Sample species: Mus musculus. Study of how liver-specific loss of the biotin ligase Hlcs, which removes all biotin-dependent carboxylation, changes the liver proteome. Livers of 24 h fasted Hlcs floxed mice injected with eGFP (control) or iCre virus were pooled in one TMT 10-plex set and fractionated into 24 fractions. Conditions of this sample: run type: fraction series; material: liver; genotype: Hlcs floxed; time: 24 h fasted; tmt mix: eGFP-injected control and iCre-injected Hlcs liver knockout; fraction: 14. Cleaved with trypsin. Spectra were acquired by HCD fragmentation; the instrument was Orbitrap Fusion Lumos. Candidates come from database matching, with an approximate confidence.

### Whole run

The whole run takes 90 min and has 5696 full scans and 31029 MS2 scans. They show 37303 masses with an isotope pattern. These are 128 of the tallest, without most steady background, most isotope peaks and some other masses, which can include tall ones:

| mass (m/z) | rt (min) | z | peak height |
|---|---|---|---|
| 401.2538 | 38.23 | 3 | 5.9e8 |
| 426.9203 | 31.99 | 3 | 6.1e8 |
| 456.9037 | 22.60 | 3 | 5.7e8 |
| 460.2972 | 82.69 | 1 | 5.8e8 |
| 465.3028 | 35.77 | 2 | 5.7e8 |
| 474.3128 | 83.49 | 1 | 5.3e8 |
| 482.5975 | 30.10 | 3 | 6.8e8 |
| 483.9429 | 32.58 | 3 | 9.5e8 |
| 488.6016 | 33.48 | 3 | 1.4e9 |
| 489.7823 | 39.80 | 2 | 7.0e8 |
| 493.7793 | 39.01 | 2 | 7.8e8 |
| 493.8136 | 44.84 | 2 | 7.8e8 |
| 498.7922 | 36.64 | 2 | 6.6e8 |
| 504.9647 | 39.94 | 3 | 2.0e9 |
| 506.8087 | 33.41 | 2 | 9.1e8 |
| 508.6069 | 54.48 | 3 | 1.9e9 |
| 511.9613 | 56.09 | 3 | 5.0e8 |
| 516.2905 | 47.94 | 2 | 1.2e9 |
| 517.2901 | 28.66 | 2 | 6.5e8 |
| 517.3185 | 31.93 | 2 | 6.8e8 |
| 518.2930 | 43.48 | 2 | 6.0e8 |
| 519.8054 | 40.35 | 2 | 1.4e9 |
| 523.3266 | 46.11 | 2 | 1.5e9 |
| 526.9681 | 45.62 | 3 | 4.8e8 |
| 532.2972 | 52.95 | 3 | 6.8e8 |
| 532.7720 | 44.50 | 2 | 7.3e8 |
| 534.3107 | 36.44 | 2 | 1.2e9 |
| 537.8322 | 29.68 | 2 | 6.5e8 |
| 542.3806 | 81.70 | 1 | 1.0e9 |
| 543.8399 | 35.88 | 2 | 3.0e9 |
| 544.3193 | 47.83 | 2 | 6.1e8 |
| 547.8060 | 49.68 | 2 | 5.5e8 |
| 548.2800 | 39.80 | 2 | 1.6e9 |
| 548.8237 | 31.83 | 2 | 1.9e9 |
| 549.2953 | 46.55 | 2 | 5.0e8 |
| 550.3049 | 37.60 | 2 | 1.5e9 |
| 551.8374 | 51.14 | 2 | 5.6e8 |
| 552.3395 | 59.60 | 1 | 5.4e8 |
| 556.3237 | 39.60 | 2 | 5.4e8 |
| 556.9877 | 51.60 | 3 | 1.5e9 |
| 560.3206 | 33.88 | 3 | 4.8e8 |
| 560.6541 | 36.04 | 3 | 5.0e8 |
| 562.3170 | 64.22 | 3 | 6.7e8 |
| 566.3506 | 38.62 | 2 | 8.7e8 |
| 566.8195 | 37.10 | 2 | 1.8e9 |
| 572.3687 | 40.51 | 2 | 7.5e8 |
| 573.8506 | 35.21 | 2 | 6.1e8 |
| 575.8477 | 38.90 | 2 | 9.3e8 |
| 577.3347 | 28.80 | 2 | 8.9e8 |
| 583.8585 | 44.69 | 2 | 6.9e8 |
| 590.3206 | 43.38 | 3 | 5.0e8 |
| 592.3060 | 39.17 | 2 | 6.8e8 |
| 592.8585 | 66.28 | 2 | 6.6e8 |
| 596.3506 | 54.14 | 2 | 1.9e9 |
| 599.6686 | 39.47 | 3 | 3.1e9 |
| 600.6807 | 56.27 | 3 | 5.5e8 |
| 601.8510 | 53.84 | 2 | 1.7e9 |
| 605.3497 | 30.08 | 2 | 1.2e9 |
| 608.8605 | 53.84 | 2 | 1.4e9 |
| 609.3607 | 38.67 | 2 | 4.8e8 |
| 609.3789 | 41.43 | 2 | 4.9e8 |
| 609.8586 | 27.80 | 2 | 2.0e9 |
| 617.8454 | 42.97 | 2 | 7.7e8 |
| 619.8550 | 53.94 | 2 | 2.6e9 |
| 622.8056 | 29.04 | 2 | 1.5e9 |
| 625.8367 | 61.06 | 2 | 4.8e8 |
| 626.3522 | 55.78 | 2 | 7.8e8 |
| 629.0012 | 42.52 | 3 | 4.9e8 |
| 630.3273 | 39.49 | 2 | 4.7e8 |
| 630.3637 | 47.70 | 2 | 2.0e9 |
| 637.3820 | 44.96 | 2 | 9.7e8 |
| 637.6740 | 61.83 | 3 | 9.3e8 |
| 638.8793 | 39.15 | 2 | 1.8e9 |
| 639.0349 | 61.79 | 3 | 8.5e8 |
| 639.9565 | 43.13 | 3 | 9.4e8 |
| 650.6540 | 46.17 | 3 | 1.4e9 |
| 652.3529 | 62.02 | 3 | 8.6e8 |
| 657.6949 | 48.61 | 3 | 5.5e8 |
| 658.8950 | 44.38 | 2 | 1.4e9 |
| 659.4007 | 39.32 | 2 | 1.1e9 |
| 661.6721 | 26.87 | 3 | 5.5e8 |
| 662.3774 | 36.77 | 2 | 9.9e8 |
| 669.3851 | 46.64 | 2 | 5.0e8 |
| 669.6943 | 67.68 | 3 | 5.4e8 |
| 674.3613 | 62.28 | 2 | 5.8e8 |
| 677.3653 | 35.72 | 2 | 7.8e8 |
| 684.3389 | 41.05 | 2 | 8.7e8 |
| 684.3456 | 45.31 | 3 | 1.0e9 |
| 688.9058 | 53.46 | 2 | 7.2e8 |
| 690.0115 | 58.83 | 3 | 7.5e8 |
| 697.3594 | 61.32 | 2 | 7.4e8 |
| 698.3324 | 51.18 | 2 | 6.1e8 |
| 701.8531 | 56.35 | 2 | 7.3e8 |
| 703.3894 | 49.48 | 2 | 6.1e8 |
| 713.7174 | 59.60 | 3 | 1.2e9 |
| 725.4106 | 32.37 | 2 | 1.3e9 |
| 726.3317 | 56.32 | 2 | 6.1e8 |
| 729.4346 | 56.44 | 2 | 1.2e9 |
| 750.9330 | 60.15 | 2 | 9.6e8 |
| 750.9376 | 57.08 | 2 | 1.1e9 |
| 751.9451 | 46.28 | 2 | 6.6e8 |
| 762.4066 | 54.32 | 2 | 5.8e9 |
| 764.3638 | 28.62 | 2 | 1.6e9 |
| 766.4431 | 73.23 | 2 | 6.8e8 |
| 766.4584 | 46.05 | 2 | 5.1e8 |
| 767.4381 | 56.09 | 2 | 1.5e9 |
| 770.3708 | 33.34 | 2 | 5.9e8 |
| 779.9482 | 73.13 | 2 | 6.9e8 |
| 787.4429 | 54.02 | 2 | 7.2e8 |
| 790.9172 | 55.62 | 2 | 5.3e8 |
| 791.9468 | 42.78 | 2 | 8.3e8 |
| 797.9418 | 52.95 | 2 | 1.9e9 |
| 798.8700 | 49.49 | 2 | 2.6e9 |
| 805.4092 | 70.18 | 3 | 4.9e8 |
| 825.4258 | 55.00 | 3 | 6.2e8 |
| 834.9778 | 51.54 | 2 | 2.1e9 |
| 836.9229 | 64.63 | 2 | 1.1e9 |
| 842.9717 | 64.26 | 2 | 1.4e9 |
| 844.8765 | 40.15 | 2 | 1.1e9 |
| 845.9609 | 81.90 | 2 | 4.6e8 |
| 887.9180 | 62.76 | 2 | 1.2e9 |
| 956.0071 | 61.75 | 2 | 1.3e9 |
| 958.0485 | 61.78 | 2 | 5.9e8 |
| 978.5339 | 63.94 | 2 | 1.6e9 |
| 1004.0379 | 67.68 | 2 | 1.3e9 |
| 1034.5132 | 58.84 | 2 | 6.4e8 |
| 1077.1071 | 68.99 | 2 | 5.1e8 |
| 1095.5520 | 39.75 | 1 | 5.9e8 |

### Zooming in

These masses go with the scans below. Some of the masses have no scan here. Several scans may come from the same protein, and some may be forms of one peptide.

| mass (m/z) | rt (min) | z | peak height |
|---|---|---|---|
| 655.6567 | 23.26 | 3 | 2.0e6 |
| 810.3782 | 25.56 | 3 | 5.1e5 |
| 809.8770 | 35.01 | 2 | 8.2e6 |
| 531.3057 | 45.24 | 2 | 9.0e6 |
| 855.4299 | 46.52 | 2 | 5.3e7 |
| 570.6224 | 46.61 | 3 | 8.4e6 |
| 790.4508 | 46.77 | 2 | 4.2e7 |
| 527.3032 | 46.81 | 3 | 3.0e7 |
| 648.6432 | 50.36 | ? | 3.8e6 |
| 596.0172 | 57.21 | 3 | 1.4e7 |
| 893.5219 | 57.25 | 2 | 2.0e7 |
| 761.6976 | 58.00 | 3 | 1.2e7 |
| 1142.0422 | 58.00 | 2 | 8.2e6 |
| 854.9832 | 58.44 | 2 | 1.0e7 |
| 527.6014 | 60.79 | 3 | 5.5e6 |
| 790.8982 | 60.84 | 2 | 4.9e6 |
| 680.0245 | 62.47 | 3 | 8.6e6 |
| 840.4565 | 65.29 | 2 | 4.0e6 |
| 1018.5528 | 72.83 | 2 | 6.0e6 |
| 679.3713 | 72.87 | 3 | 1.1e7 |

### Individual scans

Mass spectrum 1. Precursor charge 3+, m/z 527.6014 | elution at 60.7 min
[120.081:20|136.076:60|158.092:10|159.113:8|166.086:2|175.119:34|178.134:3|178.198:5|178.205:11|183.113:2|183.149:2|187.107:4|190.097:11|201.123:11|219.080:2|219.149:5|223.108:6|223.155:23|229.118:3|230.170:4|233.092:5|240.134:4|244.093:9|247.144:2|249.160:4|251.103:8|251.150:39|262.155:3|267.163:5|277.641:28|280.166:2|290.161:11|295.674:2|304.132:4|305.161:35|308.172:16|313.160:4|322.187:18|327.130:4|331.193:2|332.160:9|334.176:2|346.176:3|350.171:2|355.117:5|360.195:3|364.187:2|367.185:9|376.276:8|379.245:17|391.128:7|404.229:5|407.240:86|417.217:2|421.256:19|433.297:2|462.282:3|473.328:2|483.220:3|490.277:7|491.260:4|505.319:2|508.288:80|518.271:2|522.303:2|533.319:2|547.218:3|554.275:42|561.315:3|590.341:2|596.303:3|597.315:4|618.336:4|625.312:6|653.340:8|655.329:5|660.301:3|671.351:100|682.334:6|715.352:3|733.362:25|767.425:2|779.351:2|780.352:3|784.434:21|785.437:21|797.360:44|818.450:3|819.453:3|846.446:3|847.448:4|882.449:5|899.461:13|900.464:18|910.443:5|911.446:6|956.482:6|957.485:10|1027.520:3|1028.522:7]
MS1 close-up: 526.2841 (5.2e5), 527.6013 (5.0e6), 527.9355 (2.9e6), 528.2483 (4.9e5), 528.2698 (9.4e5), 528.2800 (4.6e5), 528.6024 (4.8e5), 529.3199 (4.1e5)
Assignment: HLGVM(ox)AGDIYSVFR
Probability: 0.99
Other contenders: none
Protein: Perilipin-2 (Plin2, P43883)
What each peak is: y1 at 175.119; y2 at 322.187; y3 at 421.256; y4 at 508.288; y5 at 671.351; y6 at 784.434; y7 at 899.461; y8 at 956.482; y9 at 1027.520; b2 at 251.150; b3 at 308.172; b4 at 407.240; b5 at 554.275; b5 2+ at 277.641; b6 at 625.312; b6 2+ at 313.160; b7 at 682.334; b8 at 797.360; b9 at 910.443; y1-NH3 at 158.092; y2-NH3 at 305.161; y3-NH3 at 404.229; y4-H2O at 490.277; y4-NH3 at 491.260; y5-H2O at 653.340; b3-H2O at 290.161; b6-CH4SO at 561.315; b7-CH4SO at 618.336; b8-CH4SO at 733.362; b8-H2O at 779.351; b9-CH4SO at 846.446; a2 at 223.155; a4 at 379.245; a6 at 597.315; a9 at 882.449; internal SV-CO at 159.113; internal SV at 187.107; internal DI-CO at 201.123; internal M(ox)A at 219.080; internal VF-CO at 219.149; internal YS-CO at 223.108; internal DI at 229.118; internal YS-H2O at 233.092; internal AGD at 244.093; internal VF at 247.144; internal YS at 251.103; internal GVM(ox) at 304.132; internal YSV-H2O at 332.160; internal SVF at 334.176; internal IYS-H2O at 346.176; internal YSV at 350.171; internal IYS at 364.187; internal M(ox)AGD at 391.128; internal LGVM(ox) at 417.217; immonium F at 120.081; immonium Y at 136.076

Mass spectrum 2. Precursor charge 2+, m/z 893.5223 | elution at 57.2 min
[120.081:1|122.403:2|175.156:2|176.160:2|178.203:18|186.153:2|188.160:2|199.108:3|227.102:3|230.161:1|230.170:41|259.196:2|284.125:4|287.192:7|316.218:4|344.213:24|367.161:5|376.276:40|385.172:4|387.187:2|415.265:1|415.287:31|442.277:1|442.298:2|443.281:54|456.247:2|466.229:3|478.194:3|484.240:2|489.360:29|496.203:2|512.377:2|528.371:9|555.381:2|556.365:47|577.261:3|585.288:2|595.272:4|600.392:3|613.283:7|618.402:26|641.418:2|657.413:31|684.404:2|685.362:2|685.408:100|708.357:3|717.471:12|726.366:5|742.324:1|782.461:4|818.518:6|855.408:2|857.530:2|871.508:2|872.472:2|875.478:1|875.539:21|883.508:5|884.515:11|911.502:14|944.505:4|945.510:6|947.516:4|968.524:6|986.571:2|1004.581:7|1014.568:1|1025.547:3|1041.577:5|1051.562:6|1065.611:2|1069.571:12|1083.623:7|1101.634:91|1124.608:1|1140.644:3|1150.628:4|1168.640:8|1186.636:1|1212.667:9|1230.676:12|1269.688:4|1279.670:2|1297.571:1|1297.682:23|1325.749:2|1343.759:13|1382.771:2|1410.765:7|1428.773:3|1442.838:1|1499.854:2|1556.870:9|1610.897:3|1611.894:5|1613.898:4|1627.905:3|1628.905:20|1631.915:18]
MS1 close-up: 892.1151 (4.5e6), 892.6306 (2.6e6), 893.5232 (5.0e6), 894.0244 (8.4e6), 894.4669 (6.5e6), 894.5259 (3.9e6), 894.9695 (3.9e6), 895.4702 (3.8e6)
Assignment: (tmt)-GGVLEPEGTVEIK(tmt)
Probability: 0.99
Other contenders: none
Protein: Acetyl-CoA carboxylase 2 (Acacb, E9Q4Z2)
What each peak is: y1 at 376.276; y2 at 489.360; y3 at 618.402; y4 at 717.471; y5 at 818.518; y6 at 875.539; y7 at 1004.581; y8 at 1101.634; y9 at 1230.676; y10 at 1343.759; y11 at 1442.838; y12 at 1499.854; b1 at 287.192; b2 at 344.213; b3 at 443.281; b4 at 556.365; b5 at 685.408; b6 at 782.461; b7 at 911.502; b8 at 968.524; b9 at 1069.571; b10 at 1168.640; b11 at 1297.682; b12 at 1410.765; y3-H2O at 600.392; y6-H2O at 857.530; y7-H2O at 986.571; y8-H2O at 1083.623; y9-H2O at 1212.667; y10-H2O at 1325.749; b9-H2O at 1051.562; b10-H2O at 1150.628; b11-H2O at 1279.670; a1 at 259.196; a2 at 316.218; a3 at 415.287; a4 at 528.371; a5 at 657.413; a7 at 883.508; a9 at 1041.577; a10 at 1140.644; a11 at 1269.688; a12 at 1382.771; p-H2O 2+ at 884.515; internal EP-CO at 199.108; internal EP at 227.102; internal PEG at 284.125; internal PEGT at 385.172; internal EGTV at 387.187; internal PEGTV at 484.240; internal PEGTVE at 613.283; intact tag at 230.170

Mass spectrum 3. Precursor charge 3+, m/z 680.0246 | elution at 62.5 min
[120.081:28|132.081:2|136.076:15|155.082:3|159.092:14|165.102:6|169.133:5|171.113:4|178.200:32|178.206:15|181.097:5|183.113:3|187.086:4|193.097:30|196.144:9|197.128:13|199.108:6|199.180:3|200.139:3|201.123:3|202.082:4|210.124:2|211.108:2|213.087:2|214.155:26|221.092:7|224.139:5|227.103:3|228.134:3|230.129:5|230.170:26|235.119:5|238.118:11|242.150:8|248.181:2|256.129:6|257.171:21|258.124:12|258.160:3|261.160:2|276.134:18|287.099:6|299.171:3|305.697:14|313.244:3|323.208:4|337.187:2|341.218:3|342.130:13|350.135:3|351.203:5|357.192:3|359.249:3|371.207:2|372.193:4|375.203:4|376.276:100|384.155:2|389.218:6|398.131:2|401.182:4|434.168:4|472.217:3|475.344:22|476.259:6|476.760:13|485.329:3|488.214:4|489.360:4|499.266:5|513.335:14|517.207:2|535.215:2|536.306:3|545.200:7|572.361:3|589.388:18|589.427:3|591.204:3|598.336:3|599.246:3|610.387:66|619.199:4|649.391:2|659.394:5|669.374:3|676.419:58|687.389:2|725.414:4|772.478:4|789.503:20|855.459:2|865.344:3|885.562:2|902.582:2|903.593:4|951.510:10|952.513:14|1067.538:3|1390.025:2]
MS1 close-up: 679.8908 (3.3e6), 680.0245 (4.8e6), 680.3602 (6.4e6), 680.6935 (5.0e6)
Assignment: QIFQVAWVDPEDPHK(tmt)
Probability: 0.99
Other contenders: none
Protein: Acetyl-CoA carboxylase 2 (Acacb, E9Q4Z2)
What each peak is: y1 at 376.276; y2 at 513.335; y2 2+ at 257.171; y3 at 610.387; y3 2+ at 305.697; y4 at 725.414; y6 at 951.510; y6 2+ at 476.259; b2 at 242.150; b3 at 389.218; b6 at 687.389; y1-NH3 at 359.249; b2-H2O at 224.139; b3-H2O at 371.207; b3-NH3 at 372.193; b4-H2O at 499.266; b5-H2O at 598.336; b6-H2O at 669.374; b7-H2O at 855.459; a2 at 214.155; internal QVA at 299.171; internal DPE at 342.130; internal VAW at 357.192; internal FQV at 375.203; internal WVD at 401.182; internal AWVD at 472.217; immonium F at 120.081; immonium W at 159.092; intact tag at 230.170

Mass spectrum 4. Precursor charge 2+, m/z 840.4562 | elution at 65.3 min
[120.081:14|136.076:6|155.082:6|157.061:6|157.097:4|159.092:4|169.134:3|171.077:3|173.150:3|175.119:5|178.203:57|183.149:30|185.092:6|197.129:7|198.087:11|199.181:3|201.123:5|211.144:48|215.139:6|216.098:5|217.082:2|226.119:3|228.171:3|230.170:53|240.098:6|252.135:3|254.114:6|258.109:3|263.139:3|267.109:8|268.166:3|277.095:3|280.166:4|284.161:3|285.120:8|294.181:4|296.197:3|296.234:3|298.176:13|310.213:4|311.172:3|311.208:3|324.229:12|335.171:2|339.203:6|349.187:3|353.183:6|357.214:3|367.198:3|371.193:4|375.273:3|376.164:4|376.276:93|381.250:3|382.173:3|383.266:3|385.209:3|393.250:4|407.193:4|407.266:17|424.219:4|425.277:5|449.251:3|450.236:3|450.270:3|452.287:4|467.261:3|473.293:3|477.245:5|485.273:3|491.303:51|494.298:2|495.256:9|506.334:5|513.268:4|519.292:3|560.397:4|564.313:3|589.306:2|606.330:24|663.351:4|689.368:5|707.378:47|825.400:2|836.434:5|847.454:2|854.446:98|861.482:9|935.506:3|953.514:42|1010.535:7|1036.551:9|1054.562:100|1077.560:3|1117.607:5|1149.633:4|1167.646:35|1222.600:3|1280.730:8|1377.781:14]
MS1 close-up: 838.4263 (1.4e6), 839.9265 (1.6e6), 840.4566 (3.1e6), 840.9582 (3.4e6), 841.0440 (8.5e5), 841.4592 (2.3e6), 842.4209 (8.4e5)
Assignment: GASSPLITVFTDDK(tmt)
Probability: 0.99
Other contenders: none
Protein: BOS complex subunit NOMO1 (Nomo1, Q6GQT9)
What each peak is: y1 at 376.276; y2 at 491.303; y3 at 606.330; y4 at 707.378; y5 at 854.446; y6 at 953.514; y7 at 1054.562; y8 at 1167.646; y9 at 1280.730; y10 at 1377.781; b3 at 216.098; b6 at 513.268; y2-H2O at 473.293; y3-NH3 at 589.306; y4-H2O at 689.368; y5-H2O at 836.434; y6-H2O at 935.506; y7-H2O at 1036.551; y8-H2O at 1149.633; b3-H2O at 198.087; b4-H2O at 285.120; b5-H2O at 382.173; b6-H2O at 495.256; a6 at 485.273; internal SP-CO at 157.097; internal PL-CO at 183.149; internal SP at 185.092; internal IT-H2O at 197.129; internal TV at 201.123; internal PL at 211.144; internal IT at 215.139; internal TD at 217.082; internal SPL-H2O at 280.166; internal SPL at 298.176; internal PLI at 324.229; internal SSPL at 385.209; internal PLIT at 425.277; immonium F at 120.081; intact tag at 230.170

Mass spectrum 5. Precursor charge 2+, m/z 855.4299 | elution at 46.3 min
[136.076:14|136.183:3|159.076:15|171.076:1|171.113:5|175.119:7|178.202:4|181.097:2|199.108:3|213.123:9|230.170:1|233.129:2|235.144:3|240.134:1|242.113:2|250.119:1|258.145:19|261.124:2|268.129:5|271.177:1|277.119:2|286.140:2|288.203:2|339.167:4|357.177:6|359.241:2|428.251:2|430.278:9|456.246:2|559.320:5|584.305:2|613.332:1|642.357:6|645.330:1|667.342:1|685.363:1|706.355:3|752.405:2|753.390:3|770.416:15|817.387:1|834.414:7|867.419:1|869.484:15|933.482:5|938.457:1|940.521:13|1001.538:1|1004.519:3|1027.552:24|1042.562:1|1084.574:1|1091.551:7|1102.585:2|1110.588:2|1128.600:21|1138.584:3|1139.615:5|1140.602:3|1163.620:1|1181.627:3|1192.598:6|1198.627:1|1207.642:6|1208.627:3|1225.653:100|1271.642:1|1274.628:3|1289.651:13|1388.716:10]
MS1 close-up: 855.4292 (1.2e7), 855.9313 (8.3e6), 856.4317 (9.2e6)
Assignment: SAVYPTSAVQM(ox)EAALR
Probability: 0.99
Other contenders: none
Protein: Mitochondrial peptide methionine sulfoxide reductase (Msra, Q9D6Y7)
What each peak is: y1 at 175.119; y2 at 288.203; y3 at 359.241; y4 at 430.278; y5 at 559.320; y6 at 706.355; y7 at 834.414; y8 at 933.482; y10 at 1091.551; y11 at 1192.598; y12 at 1289.651; y12 2+ at 645.330; b2 at 159.076; b3 at 258.145; y2-NH3 at 271.177; y6-CH4SO at 642.357; y7-CH4SO at 770.416; y7-NH3 at 817.387; y8-CH4SO at 869.484; y9-CH4SO at 940.521; y10-CH4SO at 1027.552; y11-CH4SO at 1128.600; y12-CH4SO at 1225.653; y12-H2O at 1271.642; y12-CH4SO 2+ at 613.332; y13-CH4SO at 1388.716; b3-H2O at 240.134; internal PTS-H2O at 268.129; internal PTS at 286.140; internal PTSA at 357.177; internal PTSAV at 456.246; internal PTSAVQ at 584.305; immonium Y at 136.076

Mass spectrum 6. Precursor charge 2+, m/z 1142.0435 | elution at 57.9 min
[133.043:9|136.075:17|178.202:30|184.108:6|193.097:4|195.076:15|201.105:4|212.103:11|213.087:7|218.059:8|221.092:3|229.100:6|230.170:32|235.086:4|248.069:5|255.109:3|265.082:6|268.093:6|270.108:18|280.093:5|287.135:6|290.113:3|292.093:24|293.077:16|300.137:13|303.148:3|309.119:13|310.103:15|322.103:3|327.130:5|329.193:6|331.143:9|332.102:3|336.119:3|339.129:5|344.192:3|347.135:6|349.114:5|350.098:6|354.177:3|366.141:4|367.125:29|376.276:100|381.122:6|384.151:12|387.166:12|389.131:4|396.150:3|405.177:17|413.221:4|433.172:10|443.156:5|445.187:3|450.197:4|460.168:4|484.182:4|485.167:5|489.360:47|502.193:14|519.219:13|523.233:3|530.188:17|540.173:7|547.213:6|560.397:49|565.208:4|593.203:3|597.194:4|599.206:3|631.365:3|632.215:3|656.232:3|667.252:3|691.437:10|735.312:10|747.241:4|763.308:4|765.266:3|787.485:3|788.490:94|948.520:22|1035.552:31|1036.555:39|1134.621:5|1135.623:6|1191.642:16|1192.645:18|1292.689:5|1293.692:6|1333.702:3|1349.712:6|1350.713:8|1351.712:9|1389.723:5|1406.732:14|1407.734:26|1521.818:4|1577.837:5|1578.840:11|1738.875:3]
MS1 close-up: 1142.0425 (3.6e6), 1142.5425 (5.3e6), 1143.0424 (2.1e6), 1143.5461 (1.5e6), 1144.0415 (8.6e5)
Assignment: NPDGYC(cam)GLGGTGVSC(cam)PMAIK(tmt)
Probability: 0.99
Other contenders: none
Protein: Mitochondrial peptide methionine sulfoxide reductase (Msra, Q9D6Y7)
What each peak is: y1 at 376.276; y2 at 489.360; y3 at 560.397; y4 at 691.437; y5 at 788.490; y6 at 948.520; y7 at 1035.552; y8 at 1134.621; y9 at 1191.642; y10 at 1292.689; y11 at 1349.712; y12 at 1406.732; b2 at 212.103; b3 at 327.130; b4 at 384.151; b5 at 547.213; b2-NH3 at 195.076; b3-H2O at 309.119; b3-NH3 at 310.103; b4-H2O at 366.141; b4-NH3 at 367.125; b5-NH3 at 530.188; b7-NH3 at 747.241; a2 at 184.108; a5 at 519.219; internal GY-CO at 193.097; internal PM-CO at 201.105; internal PD at 213.087; internal C(cam)G at 218.059; internal GY at 221.092; internal PM at 229.100; internal SC(cam) at 248.069; internal PDG at 270.108; internal PMA at 300.137; internal C(cam)GL at 331.143; internal DGY at 336.119; internal GYC(cam) at 381.122; internal C(cam)PM at 389.131; internal PMAI at 413.221; internal PDGY at 433.172; internal C(cam)PMA at 460.168; internal PDGYC(cam) at 593.203; immonium C(cam) at 133.043; immonium Y at 136.075; intact tag at 230.170; y7 13C at 1036.555; y8 13C at 1135.623; y9 13C at 1192.645; y10 13C at 1293.692; y11 13C at 1350.713; y11 13C2 at 1351.712

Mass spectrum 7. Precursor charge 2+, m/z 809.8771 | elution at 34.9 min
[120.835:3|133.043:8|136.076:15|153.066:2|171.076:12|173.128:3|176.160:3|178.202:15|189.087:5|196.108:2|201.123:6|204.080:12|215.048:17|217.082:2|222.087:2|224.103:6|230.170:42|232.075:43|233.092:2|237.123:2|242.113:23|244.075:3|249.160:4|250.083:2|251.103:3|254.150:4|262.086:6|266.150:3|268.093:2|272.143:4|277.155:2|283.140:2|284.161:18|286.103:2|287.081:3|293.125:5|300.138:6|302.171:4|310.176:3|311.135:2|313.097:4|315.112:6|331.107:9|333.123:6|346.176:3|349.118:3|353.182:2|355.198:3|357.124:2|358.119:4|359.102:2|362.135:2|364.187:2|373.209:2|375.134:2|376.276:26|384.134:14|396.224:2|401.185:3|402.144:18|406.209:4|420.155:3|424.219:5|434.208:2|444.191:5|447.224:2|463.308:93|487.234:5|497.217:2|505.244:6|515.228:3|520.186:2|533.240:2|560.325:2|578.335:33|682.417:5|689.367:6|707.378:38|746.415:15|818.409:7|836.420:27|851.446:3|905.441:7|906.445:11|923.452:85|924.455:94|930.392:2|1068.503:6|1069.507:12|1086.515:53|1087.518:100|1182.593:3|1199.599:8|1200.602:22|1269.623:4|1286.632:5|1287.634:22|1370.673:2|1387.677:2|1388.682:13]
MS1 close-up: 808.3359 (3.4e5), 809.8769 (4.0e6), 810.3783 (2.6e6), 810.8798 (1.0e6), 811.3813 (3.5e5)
Assignment: AC(cam)TSLYSEEDSK(tmt)
Probability: 0.99
Other contenders: none
Protein: Acetyl-CoA carboxylase 2 (Acacb, E9Q4Z2)
What each peak is: y1 at 376.276; y2 at 463.308; y3 at 578.335; y4 at 707.378; y5 at 836.420; y6 at 923.452; y7 at 1086.515; y8 at 1199.599; y9 at 1286.632; y10 at 1387.677; b2 at 232.075; b3 at 333.123; b4 at 420.155; b5 at 533.240; y3-H2O at 560.325; y4-H2O at 689.367; y5-H2O at 818.409; y6-H2O at 905.441; y7-H2O at 1068.503; b3-H2O at 315.112; b4-H2O at 402.144; b5-H2O at 515.228; a2 at 204.080; a5 at 505.244; internal TS-H2O at 171.076; internal SL-CO at 173.128; internal TS at 189.087; internal SL at 201.123; internal SE at 217.082; internal YS-H2O at 233.092; internal C(cam)T-H2O at 244.075; internal LY-CO at 249.160; internal YS at 251.103; internal C(cam)T at 262.086; internal LY at 277.155; internal TSL-H2O at 284.161; internal TSL at 302.171; internal C(cam)TS-H2O at 331.107; internal SLY-H2O at 346.176; internal C(cam)TS at 349.118; internal SLY at 364.187; immonium C(cam) at 133.043; immonium Y at 136.076; intact tag at 230.170; y6 13C at 924.455

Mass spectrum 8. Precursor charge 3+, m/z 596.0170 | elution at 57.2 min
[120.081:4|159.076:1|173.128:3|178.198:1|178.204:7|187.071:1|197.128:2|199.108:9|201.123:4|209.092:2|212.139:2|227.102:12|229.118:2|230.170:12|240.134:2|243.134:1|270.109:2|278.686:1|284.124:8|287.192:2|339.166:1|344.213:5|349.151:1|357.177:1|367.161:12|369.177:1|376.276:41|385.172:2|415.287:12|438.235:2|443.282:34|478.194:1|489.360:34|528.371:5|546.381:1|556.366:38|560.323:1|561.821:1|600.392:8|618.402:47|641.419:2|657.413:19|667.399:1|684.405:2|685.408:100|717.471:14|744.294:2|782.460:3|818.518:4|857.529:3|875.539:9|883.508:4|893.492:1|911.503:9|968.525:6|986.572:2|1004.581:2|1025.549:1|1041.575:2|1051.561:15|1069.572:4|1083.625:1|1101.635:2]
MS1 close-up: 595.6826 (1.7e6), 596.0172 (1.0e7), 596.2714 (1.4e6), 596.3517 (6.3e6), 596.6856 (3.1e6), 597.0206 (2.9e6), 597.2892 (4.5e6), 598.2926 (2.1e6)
Same neutral mass as scan 2, in a different charge state and at about the same time. Shared peaks include that scan's y1, y2, y3, y4, y5, y6, y7 and y8.
Assignment: (tmt)-GGVLEPEGTVEIK(tmt)
Probability: 0.99
Other contenders: none
Protein: Acetyl-CoA carboxylase 2 (Acacb, E9Q4Z2)
What each peak is: y1 at 376.276; y2 at 489.360; y3 at 618.402; y4 at 717.471; y5 at 818.518; y6 at 875.539; y7 at 1004.581; y8 at 1101.635; b1 at 287.192; b2 at 344.213; b3 at 443.282; b4 at 556.366; b5 at 685.408; b6 at 782.460; b7 at 911.503; b8 at 968.525; b9 at 1069.572; y3-H2O at 600.392; y6-H2O at 857.529; y7-H2O at 986.572; y8-H2O at 1083.625; b5-H2O at 667.399; b7-H2O at 893.492; b9-H2O at 1051.561; a3 at 415.287; a4 at 528.371; a5 at 657.413; a7 at 883.508; a9 at 1041.575; internal GT at 159.076; internal TV-CO at 173.128; internal EG at 187.071; internal EP-CO at 199.108; internal TV at 201.123; internal EP-H2O at 209.092; internal EP at 227.102; internal VE at 229.118; internal LE at 243.134; internal PEG at 284.124; internal PEGT at 385.172; intact tag at 230.170

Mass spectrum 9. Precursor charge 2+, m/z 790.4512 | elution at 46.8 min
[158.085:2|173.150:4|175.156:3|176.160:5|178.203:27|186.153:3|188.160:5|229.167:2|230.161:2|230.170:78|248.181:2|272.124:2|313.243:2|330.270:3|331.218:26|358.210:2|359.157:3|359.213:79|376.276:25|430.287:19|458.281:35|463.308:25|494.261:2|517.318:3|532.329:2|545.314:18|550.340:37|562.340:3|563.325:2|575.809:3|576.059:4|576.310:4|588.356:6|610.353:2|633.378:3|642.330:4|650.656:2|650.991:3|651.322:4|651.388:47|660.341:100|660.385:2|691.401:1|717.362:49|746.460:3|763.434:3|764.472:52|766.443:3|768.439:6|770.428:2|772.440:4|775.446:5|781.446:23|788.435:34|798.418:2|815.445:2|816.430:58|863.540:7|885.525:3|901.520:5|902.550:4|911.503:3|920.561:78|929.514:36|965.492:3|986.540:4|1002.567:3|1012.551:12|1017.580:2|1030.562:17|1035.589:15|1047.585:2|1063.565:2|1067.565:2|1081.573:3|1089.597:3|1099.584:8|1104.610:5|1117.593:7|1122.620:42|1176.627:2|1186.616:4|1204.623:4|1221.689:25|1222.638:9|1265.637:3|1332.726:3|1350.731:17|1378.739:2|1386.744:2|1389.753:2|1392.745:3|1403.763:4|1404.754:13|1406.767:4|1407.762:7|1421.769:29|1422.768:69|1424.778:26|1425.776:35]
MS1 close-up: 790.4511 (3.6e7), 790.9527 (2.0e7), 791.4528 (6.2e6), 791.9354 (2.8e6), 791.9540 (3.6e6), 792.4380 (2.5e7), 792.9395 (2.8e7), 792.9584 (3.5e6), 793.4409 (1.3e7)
Assignment: (tmt)-EVSDGVLTSSK(tmt)
Probability: 0.99
Other contenders: none
Protein: Perilipin-2 (Plin2, P43883)
What each peak is: y1 at 376.276; y2 at 463.308; y3 at 550.340; y4 at 651.388; y5 at 764.472; y6 at 863.540; y7 at 920.561; y8 at 1035.589; y9 at 1122.620; y10 at 1221.689; b1 at 359.213; b2 at 458.281; b3 at 545.314; b4 at 660.341; b5 at 717.362; b6 at 816.430; b7 at 929.514; b8 at 1030.562; b9 at 1117.593; b10 at 1204.623; y3-H2O at 532.329; y4-H2O at 633.378; y5-H2O at 746.460; y7-H2O at 902.550; y8-H2O at 1017.580; y9-H2O at 1104.610; b4-H2O at 642.330; b6-H2O at 798.418; b7-H2O at 911.503; b8-H2O at 1012.551; b9-H2O at 1099.584; b10-H2O at 1186.616; a1 at 331.218; a2 at 430.287; a3 at 517.318; a6 at 788.435; a7 at 901.520; a8 at 1002.567; a9 at 1089.597; a10 at 1176.627; p-H2O 2+ at 781.446; internal DGV at 272.124; internal VSDG at 359.157; intact tag at 230.170

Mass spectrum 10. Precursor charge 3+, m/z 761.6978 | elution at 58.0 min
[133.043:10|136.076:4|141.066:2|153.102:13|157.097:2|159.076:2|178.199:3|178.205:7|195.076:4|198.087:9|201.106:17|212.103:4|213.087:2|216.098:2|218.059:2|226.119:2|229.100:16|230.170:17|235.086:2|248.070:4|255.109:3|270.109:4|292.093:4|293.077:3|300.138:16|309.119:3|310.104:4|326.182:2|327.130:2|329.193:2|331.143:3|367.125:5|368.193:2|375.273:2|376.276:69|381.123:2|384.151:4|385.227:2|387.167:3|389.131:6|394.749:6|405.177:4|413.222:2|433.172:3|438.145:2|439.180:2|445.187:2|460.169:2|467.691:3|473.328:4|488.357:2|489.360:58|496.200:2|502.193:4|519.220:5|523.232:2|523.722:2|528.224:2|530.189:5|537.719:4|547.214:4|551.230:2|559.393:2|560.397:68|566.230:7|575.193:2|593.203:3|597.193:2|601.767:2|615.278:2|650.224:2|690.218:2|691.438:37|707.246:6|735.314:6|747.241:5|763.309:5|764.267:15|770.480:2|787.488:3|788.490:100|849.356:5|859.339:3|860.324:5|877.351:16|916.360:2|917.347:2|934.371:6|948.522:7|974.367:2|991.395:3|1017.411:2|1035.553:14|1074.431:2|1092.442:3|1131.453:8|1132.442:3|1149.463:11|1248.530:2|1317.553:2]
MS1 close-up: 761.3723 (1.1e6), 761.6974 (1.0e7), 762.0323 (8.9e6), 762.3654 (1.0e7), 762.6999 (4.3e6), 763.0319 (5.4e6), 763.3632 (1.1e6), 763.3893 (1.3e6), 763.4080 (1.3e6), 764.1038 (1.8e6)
Same neutral mass as scan 6, at another charge and at about the same time. Shared peaks include scan 6's b5, y1, y2, y3, y4, y5, y6 and y7.
Assignment: NPDGYC(cam)GLGGTGVSC(cam)PMAIK(tmt)
Probability: 0.99
Other contenders: none
Protein: Mitochondrial peptide methionine sulfoxide reductase (Msra, Q9D6Y7)
What each peak is: y1 at 376.276; y2 at 489.360; y3 at 560.397; y4 at 691.438; y5 at 788.490; y5 2+ at 394.749; y6 at 948.522; y7 at 1035.553; b2 at 212.103; b3 at 327.130; b4 at 384.151; b5 at 547.214; b6 at 707.246; b7 at 764.267; b8 at 877.351; b9 at 934.371; b10 at 991.395; b11 at 1092.442; b12 at 1149.463; b13 at 1248.530; b2-NH3 at 195.076; b3-H2O at 309.119; b3-NH3 at 310.104; b4-NH3 at 367.125; b5-NH3 at 530.189; b6-NH3 at 690.218; b7-NH3 at 747.241; b8-H2O at 859.339; b8-NH3 at 860.324; b9-H2O at 916.360; b9-NH3 at 917.347; b10-NH3 at 974.367; b11-H2O at 1074.431; b12-H2O at 1131.453; b12-NH3 at 1132.442; b14-H2O at 1317.553; a5 at 519.220; a8 at 849.356; internal GT-H2O at 141.066; internal GV at 157.097; internal GT at 159.076; internal GGT-H2O at 198.087; internal PM-CO at 201.106; internal PD at 213.087; internal GGT at 216.098; internal C(cam)G at 218.059; internal PM at 229.100; internal SC(cam) at 248.070; internal PDG at 270.109; internal PMA at 300.138; internal C(cam)GL at 331.143; internal GYC(cam) at 381.123; internal C(cam)PM at 389.131; internal PMAI at 413.222; internal PDGY at 433.172; internal GYC(cam)G at 438.145; internal C(cam)PMA at 460.169; internal PDGYC(cam) at 593.203; internal PDGYC(cam)G at 650.224; immonium C(cam) at 133.043; immonium Y at 136.076; intact tag at 230.170

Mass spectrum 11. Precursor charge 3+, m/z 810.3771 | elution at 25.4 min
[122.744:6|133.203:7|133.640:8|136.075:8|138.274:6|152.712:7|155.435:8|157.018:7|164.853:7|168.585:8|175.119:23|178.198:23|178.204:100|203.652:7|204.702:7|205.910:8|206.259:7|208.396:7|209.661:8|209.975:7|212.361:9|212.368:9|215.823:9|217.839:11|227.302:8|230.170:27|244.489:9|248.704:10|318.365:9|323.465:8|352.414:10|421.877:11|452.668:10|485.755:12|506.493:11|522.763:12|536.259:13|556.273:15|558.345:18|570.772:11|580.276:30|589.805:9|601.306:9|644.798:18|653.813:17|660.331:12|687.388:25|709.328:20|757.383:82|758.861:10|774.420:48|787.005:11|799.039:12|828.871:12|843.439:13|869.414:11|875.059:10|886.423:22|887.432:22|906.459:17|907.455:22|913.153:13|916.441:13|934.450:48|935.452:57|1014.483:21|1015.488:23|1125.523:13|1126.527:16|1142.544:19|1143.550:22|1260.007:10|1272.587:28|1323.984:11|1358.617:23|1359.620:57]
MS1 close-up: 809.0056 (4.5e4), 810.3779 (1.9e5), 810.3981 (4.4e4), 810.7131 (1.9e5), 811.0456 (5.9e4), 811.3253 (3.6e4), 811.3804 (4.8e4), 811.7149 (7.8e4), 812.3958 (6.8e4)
Assignment: (tmt)-VASAESC(cam)HSEQQEPSPTAER
Probability: 0.99
Other contenders: none
Protein: Alpha- and gamma-adaptin-binding protein p34 (Aagab, Q8R2R3)
What each peak is: y1 at 175.119; y6 at 660.331; y7 at 757.383; y8 at 886.423; y9 at 1014.483; y10 at 1142.544; y12 at 1358.617; b4 at 558.345; b5 at 687.388; b6 at 774.420; b7 at 934.450; b8 2+ at 536.259; y5-NH3 at 556.273; y10-NH3 at 1125.523; b7-H2O at 916.441; b9-H2O 2+ at 570.772; a7 at 906.459; intact tag at 230.170; y8 13C at 887.432; y9 13C at 1015.488; y10-NH3 13C at 1126.527; y10 13C at 1143.550

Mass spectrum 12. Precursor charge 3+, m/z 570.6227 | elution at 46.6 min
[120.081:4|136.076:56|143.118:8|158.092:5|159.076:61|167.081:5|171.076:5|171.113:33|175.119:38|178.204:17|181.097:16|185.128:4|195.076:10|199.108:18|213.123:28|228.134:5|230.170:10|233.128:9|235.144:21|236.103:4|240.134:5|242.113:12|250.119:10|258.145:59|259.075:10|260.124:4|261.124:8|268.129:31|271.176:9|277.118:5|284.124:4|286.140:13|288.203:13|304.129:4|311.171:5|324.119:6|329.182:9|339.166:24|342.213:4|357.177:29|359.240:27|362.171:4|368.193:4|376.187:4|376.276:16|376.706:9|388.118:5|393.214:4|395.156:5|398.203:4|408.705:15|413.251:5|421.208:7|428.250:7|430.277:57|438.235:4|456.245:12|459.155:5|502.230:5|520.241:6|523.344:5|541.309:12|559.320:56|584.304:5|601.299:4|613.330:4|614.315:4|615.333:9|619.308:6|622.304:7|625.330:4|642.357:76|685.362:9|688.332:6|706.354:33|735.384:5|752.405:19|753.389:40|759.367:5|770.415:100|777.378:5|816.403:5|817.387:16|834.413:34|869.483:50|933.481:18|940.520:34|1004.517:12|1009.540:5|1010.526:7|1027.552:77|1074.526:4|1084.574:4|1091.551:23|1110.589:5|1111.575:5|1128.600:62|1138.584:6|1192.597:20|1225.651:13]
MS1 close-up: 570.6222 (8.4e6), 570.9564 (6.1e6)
Same neutral mass as scan 5, at another charge and at about the same time. The peaks in common include that scan's y2, y3, y4, y5, y7, y8, y10 and y11.
Assignment: SAVYPTSAVQM(ox)EAALR
Probability: 0.99
Other contenders: none
Protein: Mitochondrial peptide methionine sulfoxide reductase (Msra, Q9D6Y7)
What each peak is: y1 at 175.119; y2 at 288.203; y3 at 359.240; y4 at 430.277; y5 at 559.320; y7 at 834.413; y8 at 933.481; y10 at 1091.551; y11 at 1192.597; b2 at 159.076; b3 at 258.145; b4 at 421.208; b6 at 619.308; b8 at 777.378; y1-NH3 at 158.092; y2-NH3 at 271.176; y3-NH3 at 342.213; y4-NH3 at 413.251; y5-H2O at 541.309; y6-CH4SO at 642.357; y7-CH4SO at 770.415; y7-H2O at 816.403; y7-NH3 at 817.387; y7-H2O 2+ at 408.705; y8-CH4SO at 869.483; y9-CH4SO at 940.520; y10-CH4SO at 1027.552; y10-NH3 at 1074.526; y11-CH4SO at 1128.600; y12-CH4SO at 1225.651; b3-H2O at 240.134; b6-H2O at 601.299; b7-H2O at 688.332; b8-H2O at 759.367; a4 at 393.214; internal TSA-H2O at 242.113; internal TSA at 260.124; internal PTS-H2O at 268.129; internal PTS at 286.140; internal PTSA at 357.177; internal YPT at 362.171; internal PTSAV at 456.245; internal PTSAVQ at 584.304; immonium Y at 136.076

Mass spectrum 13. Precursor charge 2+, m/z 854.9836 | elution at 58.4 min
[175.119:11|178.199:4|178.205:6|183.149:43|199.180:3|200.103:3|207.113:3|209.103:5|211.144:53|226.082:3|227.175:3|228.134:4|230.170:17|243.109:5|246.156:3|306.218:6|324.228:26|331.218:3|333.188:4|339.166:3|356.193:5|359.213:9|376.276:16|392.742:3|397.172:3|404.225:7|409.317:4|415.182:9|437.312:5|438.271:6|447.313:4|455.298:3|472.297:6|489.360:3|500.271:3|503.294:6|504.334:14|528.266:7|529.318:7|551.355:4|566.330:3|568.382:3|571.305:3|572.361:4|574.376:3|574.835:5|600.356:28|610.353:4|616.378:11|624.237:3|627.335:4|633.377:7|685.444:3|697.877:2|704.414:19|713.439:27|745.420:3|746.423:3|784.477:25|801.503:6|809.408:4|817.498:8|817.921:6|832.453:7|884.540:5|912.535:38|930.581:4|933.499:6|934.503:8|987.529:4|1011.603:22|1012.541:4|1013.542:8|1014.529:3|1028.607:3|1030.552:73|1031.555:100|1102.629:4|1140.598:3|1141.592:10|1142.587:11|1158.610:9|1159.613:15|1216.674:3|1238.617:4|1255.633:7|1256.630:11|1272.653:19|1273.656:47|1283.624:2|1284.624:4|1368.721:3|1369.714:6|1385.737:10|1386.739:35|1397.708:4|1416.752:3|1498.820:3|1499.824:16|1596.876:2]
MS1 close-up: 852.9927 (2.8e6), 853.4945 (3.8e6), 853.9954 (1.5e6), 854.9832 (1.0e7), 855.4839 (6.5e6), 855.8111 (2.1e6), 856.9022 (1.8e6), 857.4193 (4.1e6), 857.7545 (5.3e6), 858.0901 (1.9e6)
Assignment: LPILNQPTSEIVASAR
Probability: 0.99
Other contenders: none
Protein: Perilipin-2 (Plin2, P43883)
What each peak is: y1 at 175.119; y2 at 246.156; y3 at 333.188; y4 at 404.225; y5 at 503.294; y6 at 616.378; y7 at 745.420; y8 at 832.453; y9 at 933.499; y10 at 1030.552; y11 at 1158.610; y12 at 1272.653; y13 at 1385.737; y14 at 1498.820; b2 at 211.144; b3 at 324.228; b4 at 437.312; b5 at 551.355; y10-H2O at 1012.541; y11-H2O at 1140.598; y11-NH3 at 1141.592; y12-NH3 at 1255.633; y13-NH3 at 1368.721; b3-H2O at 306.218; a2 at 183.149; a4 at 409.317; internal LNQ at 356.193; internal PTSE at 415.182; internal PILN at 438.271; internal PTSEI at 528.266; internal PILNQ at 566.330; internal PTSEIV at 627.335; y11-NH3 13C at 1142.587

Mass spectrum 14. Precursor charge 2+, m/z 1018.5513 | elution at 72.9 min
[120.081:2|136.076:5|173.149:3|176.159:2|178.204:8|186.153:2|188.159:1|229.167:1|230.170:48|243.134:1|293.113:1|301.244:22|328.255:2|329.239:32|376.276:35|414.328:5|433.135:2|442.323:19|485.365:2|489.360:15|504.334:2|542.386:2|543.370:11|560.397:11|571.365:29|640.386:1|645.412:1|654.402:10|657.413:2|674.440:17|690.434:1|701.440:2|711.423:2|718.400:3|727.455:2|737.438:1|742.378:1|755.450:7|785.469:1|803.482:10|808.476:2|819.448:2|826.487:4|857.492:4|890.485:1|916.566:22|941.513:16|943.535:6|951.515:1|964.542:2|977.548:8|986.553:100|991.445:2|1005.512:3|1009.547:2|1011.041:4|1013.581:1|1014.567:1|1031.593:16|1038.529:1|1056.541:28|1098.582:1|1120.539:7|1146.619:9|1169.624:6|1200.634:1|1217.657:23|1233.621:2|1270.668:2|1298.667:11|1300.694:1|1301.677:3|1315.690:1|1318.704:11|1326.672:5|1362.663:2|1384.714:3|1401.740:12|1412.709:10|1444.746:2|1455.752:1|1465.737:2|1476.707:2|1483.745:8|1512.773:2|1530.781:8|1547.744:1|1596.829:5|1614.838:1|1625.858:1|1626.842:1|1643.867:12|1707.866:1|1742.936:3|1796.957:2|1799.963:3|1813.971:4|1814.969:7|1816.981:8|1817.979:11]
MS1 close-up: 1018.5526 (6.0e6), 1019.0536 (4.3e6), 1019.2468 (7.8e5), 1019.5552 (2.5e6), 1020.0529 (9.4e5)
Assignment: (tmt)-VLEM(ox)TADDLENALK(tmt)
Probability: 0.99
Other contenders: none
Protein: UDP-glucuronosyltransferase 1A1 (Ugt1a1, Q63886) (or a close relative)
What each peak is: y1 at 376.276; y2 at 489.360; y3 at 560.397; y4 at 674.440; y5 at 803.482; y6 at 916.566; y7 at 1031.593; y8 at 1146.619; y9 at 1217.657; y10 at 1318.704; y11 at 1465.737; y13 at 1707.866; b1 at 329.239; b2 at 442.323; b3 at 571.365; b4 at 718.400; b5 at 819.448; b6 at 890.485; b7 at 1005.512; b8 at 1120.539; b9 at 1233.621; b10 at 1362.663; b11 at 1476.707; b12 at 1547.744; y3-H2O at 542.386; y4-NH3 at 657.413; y5-H2O at 785.469; y7-H2O at 1013.581; y7-NH3 at 1014.567; y9-NH3 at 1200.634; y10-H2O at 1300.694; y10-NH3 at 1301.677; y11-CH4SO at 1401.740; y12-CH4SO at 1530.781; y13-CH4SO at 1643.867; b4-CH4SO at 654.402; b5-CH4SO at 755.450; b6-CH4SO at 826.487; b7-CH4SO at 941.513; b8-CH4SO at 1056.541; b9-CH4SO at 1169.624; b10-CH4SO at 1298.667; b11-CH4SO at 1412.709; b12-CH4SO at 1483.745; b13-CH4SO at 1596.829; a1 at 301.244; a2 at 414.328; a3 at 543.370; p-CH4SO 2+ at 986.553; p-H2O 2+ at 1009.547; internal LE at 243.134; intact tag at 230.170

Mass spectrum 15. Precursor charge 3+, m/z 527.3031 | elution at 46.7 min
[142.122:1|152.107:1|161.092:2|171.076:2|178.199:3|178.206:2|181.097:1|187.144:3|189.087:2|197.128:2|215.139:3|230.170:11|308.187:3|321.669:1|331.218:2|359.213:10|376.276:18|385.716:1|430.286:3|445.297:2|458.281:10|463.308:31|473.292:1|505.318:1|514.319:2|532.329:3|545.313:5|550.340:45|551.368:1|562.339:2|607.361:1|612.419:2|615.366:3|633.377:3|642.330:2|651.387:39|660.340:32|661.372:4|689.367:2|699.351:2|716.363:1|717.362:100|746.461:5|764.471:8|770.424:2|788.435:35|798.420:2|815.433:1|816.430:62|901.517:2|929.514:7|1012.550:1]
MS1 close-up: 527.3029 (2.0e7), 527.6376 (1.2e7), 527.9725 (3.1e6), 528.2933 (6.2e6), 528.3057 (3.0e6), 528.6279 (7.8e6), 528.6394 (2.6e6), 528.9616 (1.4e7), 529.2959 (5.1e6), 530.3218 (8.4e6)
Same neutral mass as scan 9, in a different charge state and at about the same time. The peaks in common include that scan's b5, b6, b7, y1, y2, y3, y4 and y5.
Assignment: (tmt)-EVSDGVLTSSK(tmt)
Probability: 0.99
Other contenders: none
Protein: Perilipin-2 (Plin2, P43883)
What each peak is: y1 at 376.276; y2 at 463.308; y3 at 550.340; y4 at 651.387; y5 at 764.471; b1 at 359.213; b2 at 458.281; b3 at 545.313; b4 at 660.340; b5 at 717.362; b6 at 816.430; b7 at 929.514; y2-H2O at 445.297; y3-H2O at 532.329; y4-H2O at 633.377; y5-H2O at 746.461; b4-H2O at 642.330; b5-H2O at 699.351; b6-H2O at 798.420; b8-H2O at 1012.550; a1 at 331.218; a2 at 430.286; a5 at 689.367; a6 at 788.435; a7 at 901.517; internal TS-CO at 161.092; internal TS-H2O at 171.076; internal LT-CO at 187.144; internal TS at 189.087; internal LT-H2O at 197.128; internal LT at 215.139; intact tag at 230.170

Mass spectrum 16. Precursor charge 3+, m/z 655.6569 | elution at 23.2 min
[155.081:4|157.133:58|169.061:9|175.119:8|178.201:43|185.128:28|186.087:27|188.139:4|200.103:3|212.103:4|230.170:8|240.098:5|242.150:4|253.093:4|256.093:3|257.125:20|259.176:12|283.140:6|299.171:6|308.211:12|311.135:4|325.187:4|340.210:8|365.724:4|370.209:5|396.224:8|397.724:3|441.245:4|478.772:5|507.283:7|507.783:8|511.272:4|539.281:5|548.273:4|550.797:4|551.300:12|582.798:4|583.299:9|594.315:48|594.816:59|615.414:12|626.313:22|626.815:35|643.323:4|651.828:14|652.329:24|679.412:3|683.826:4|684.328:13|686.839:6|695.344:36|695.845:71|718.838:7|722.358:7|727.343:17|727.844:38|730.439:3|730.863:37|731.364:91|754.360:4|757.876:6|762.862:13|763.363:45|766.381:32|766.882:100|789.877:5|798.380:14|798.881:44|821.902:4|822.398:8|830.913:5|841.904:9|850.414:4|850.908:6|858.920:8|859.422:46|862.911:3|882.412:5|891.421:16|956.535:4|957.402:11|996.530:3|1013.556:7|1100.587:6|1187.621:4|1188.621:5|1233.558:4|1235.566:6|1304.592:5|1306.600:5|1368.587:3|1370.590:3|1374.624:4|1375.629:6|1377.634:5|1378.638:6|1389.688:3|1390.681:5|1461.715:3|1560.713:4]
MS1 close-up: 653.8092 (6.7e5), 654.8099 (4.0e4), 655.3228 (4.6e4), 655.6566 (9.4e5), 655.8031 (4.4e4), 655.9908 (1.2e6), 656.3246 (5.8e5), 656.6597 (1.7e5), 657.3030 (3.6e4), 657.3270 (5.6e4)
Assignment: ALGQAASDSSGPEDM(ox)K(tmt)R
Probability: 0.99
Other contenders: none
Protein: BOS complex subunit NOMO1 (Nomo1, Q6GQT9)
What each peak is: y1 at 175.119; y3 at 679.412; y3 2+ at 340.210; y4 2+ at 397.724; y7 2+ at 539.281; y8 2+ at 582.798; y9 2+ at 626.313; y10 2+ at 683.826; y11 2+ at 727.343; y12 2+ at 762.862; y13 2+ at 798.380; b2 at 185.128; b3 at 242.150; b4 at 370.209; b5 at 441.245; y3-CH4SO at 615.414; y3-CH4SO 2+ at 308.211; y4-CH4SO at 730.439; y4-CH4SO 2+ at 365.724; y6-CH4SO at 956.535; y7-CH4SO at 1013.556; y7-CH4SO 2+ at 507.283; y8-CH4SO at 1100.587; y8-CH4SO 2+ at 550.797; y9-CH4SO at 1187.621; y9-CH4SO 2+ at 594.315; y10-CH4SO 2+ at 651.828; y11-CH4SO at 1389.688; y11-CH4SO 2+ at 695.344; y12-CH4SO 2+ at 730.863; y13-CH4SO 2+ at 766.381; y15-NH3 2+ at 882.412; a2 at 157.133; intact tag at 230.170; y7-CH4SO 2+ 13C at 507.783; y9-CH4SO 2+ 13C at 594.816; y9-CH4SO 13C at 1188.621; y11-CH4SO 13C at 1390.681

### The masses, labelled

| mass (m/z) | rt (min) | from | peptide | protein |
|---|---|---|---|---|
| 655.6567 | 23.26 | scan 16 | ALGQAASDSSGPEDM(ox)K(tmt)R | Nomo1 |
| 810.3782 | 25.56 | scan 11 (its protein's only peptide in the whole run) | (tmt)-VASAESC(cam)HSEQQEPSPTAER | Aagab (rests on one peptide) |
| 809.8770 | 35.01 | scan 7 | AC(cam)TSLYSEEDSK(tmt) | Acacb |
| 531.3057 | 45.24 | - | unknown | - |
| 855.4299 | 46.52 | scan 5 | SAVYPTSAVQM(ox)EAALR | Msra |
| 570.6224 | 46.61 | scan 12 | SAVYPTSAVQM(ox)EAALR | Msra |
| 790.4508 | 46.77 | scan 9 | (tmt)-EVSDGVLTSSK(tmt) | Plin2 |
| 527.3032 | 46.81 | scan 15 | (tmt)-EVSDGVLTSSK(tmt) | Plin2 |
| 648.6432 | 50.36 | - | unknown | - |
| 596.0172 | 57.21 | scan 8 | (tmt)-GGVLEPEGTVEIK(tmt) | Acacb |
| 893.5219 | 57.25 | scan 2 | (tmt)-GGVLEPEGTVEIK(tmt) | Acacb |
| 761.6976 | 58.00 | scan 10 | NPDGYC(cam)GLGGTGVSC(cam)PMAIK(tmt) | Msra |
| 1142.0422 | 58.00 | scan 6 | NPDGYC(cam)GLGGTGVSC(cam)PMAIK(tmt) | Msra |
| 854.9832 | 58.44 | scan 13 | LPILNQPTSEIVASAR | Plin2 |
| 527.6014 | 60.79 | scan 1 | HLGVM(ox)AGDIYSVFR | Plin2 |
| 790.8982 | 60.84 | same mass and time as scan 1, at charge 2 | HLGVM(ox)AGDIYSVFR | Plin2 |
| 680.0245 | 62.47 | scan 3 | QIFQVAWVDPEDPHK(tmt) | Acacb |
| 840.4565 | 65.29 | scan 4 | GASSPLITVFTDDK(tmt) | Nomo1 |
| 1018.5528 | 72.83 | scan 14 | (tmt)-VLEM(ox)TADDLENALK(tmt) | Ugt1a1 (or a close relative) |
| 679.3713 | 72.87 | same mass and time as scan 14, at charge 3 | (tmt)-VLEM(ox)TADDLENALK(tmt) | Ugt1a1 (or a close relative) |

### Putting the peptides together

- Scans 1, 9, 13 and 15: 3 peptides of Perilipin-2 (Plin2, P43883). These scans cover residues 94-109, 343-356 and 363-373 of its 425 residues.
- Scans 2, 3, 7 and 8: 3 peptides of Acetyl-CoA carboxylase 2 (Acacb, E9Q4Z2). These scans cover residues 1392-1403, 1833-1847 and 2216-2228 of its 2448 residues.
- Scans 4 and 16: 2 peptides of BOS complex subunit NOMO1 (Nomo1, Q6GQT9). These scans cover residues 814-827 and 1188-1204 of its 1214 residues.
- Scans 5, 6, 10 and 12: 2 peptides of Mitochondrial peptide methionine sulfoxide reductase (Msra, Q9D6Y7). These scans cover residues 157-172 and 213-232 of its 233 residues.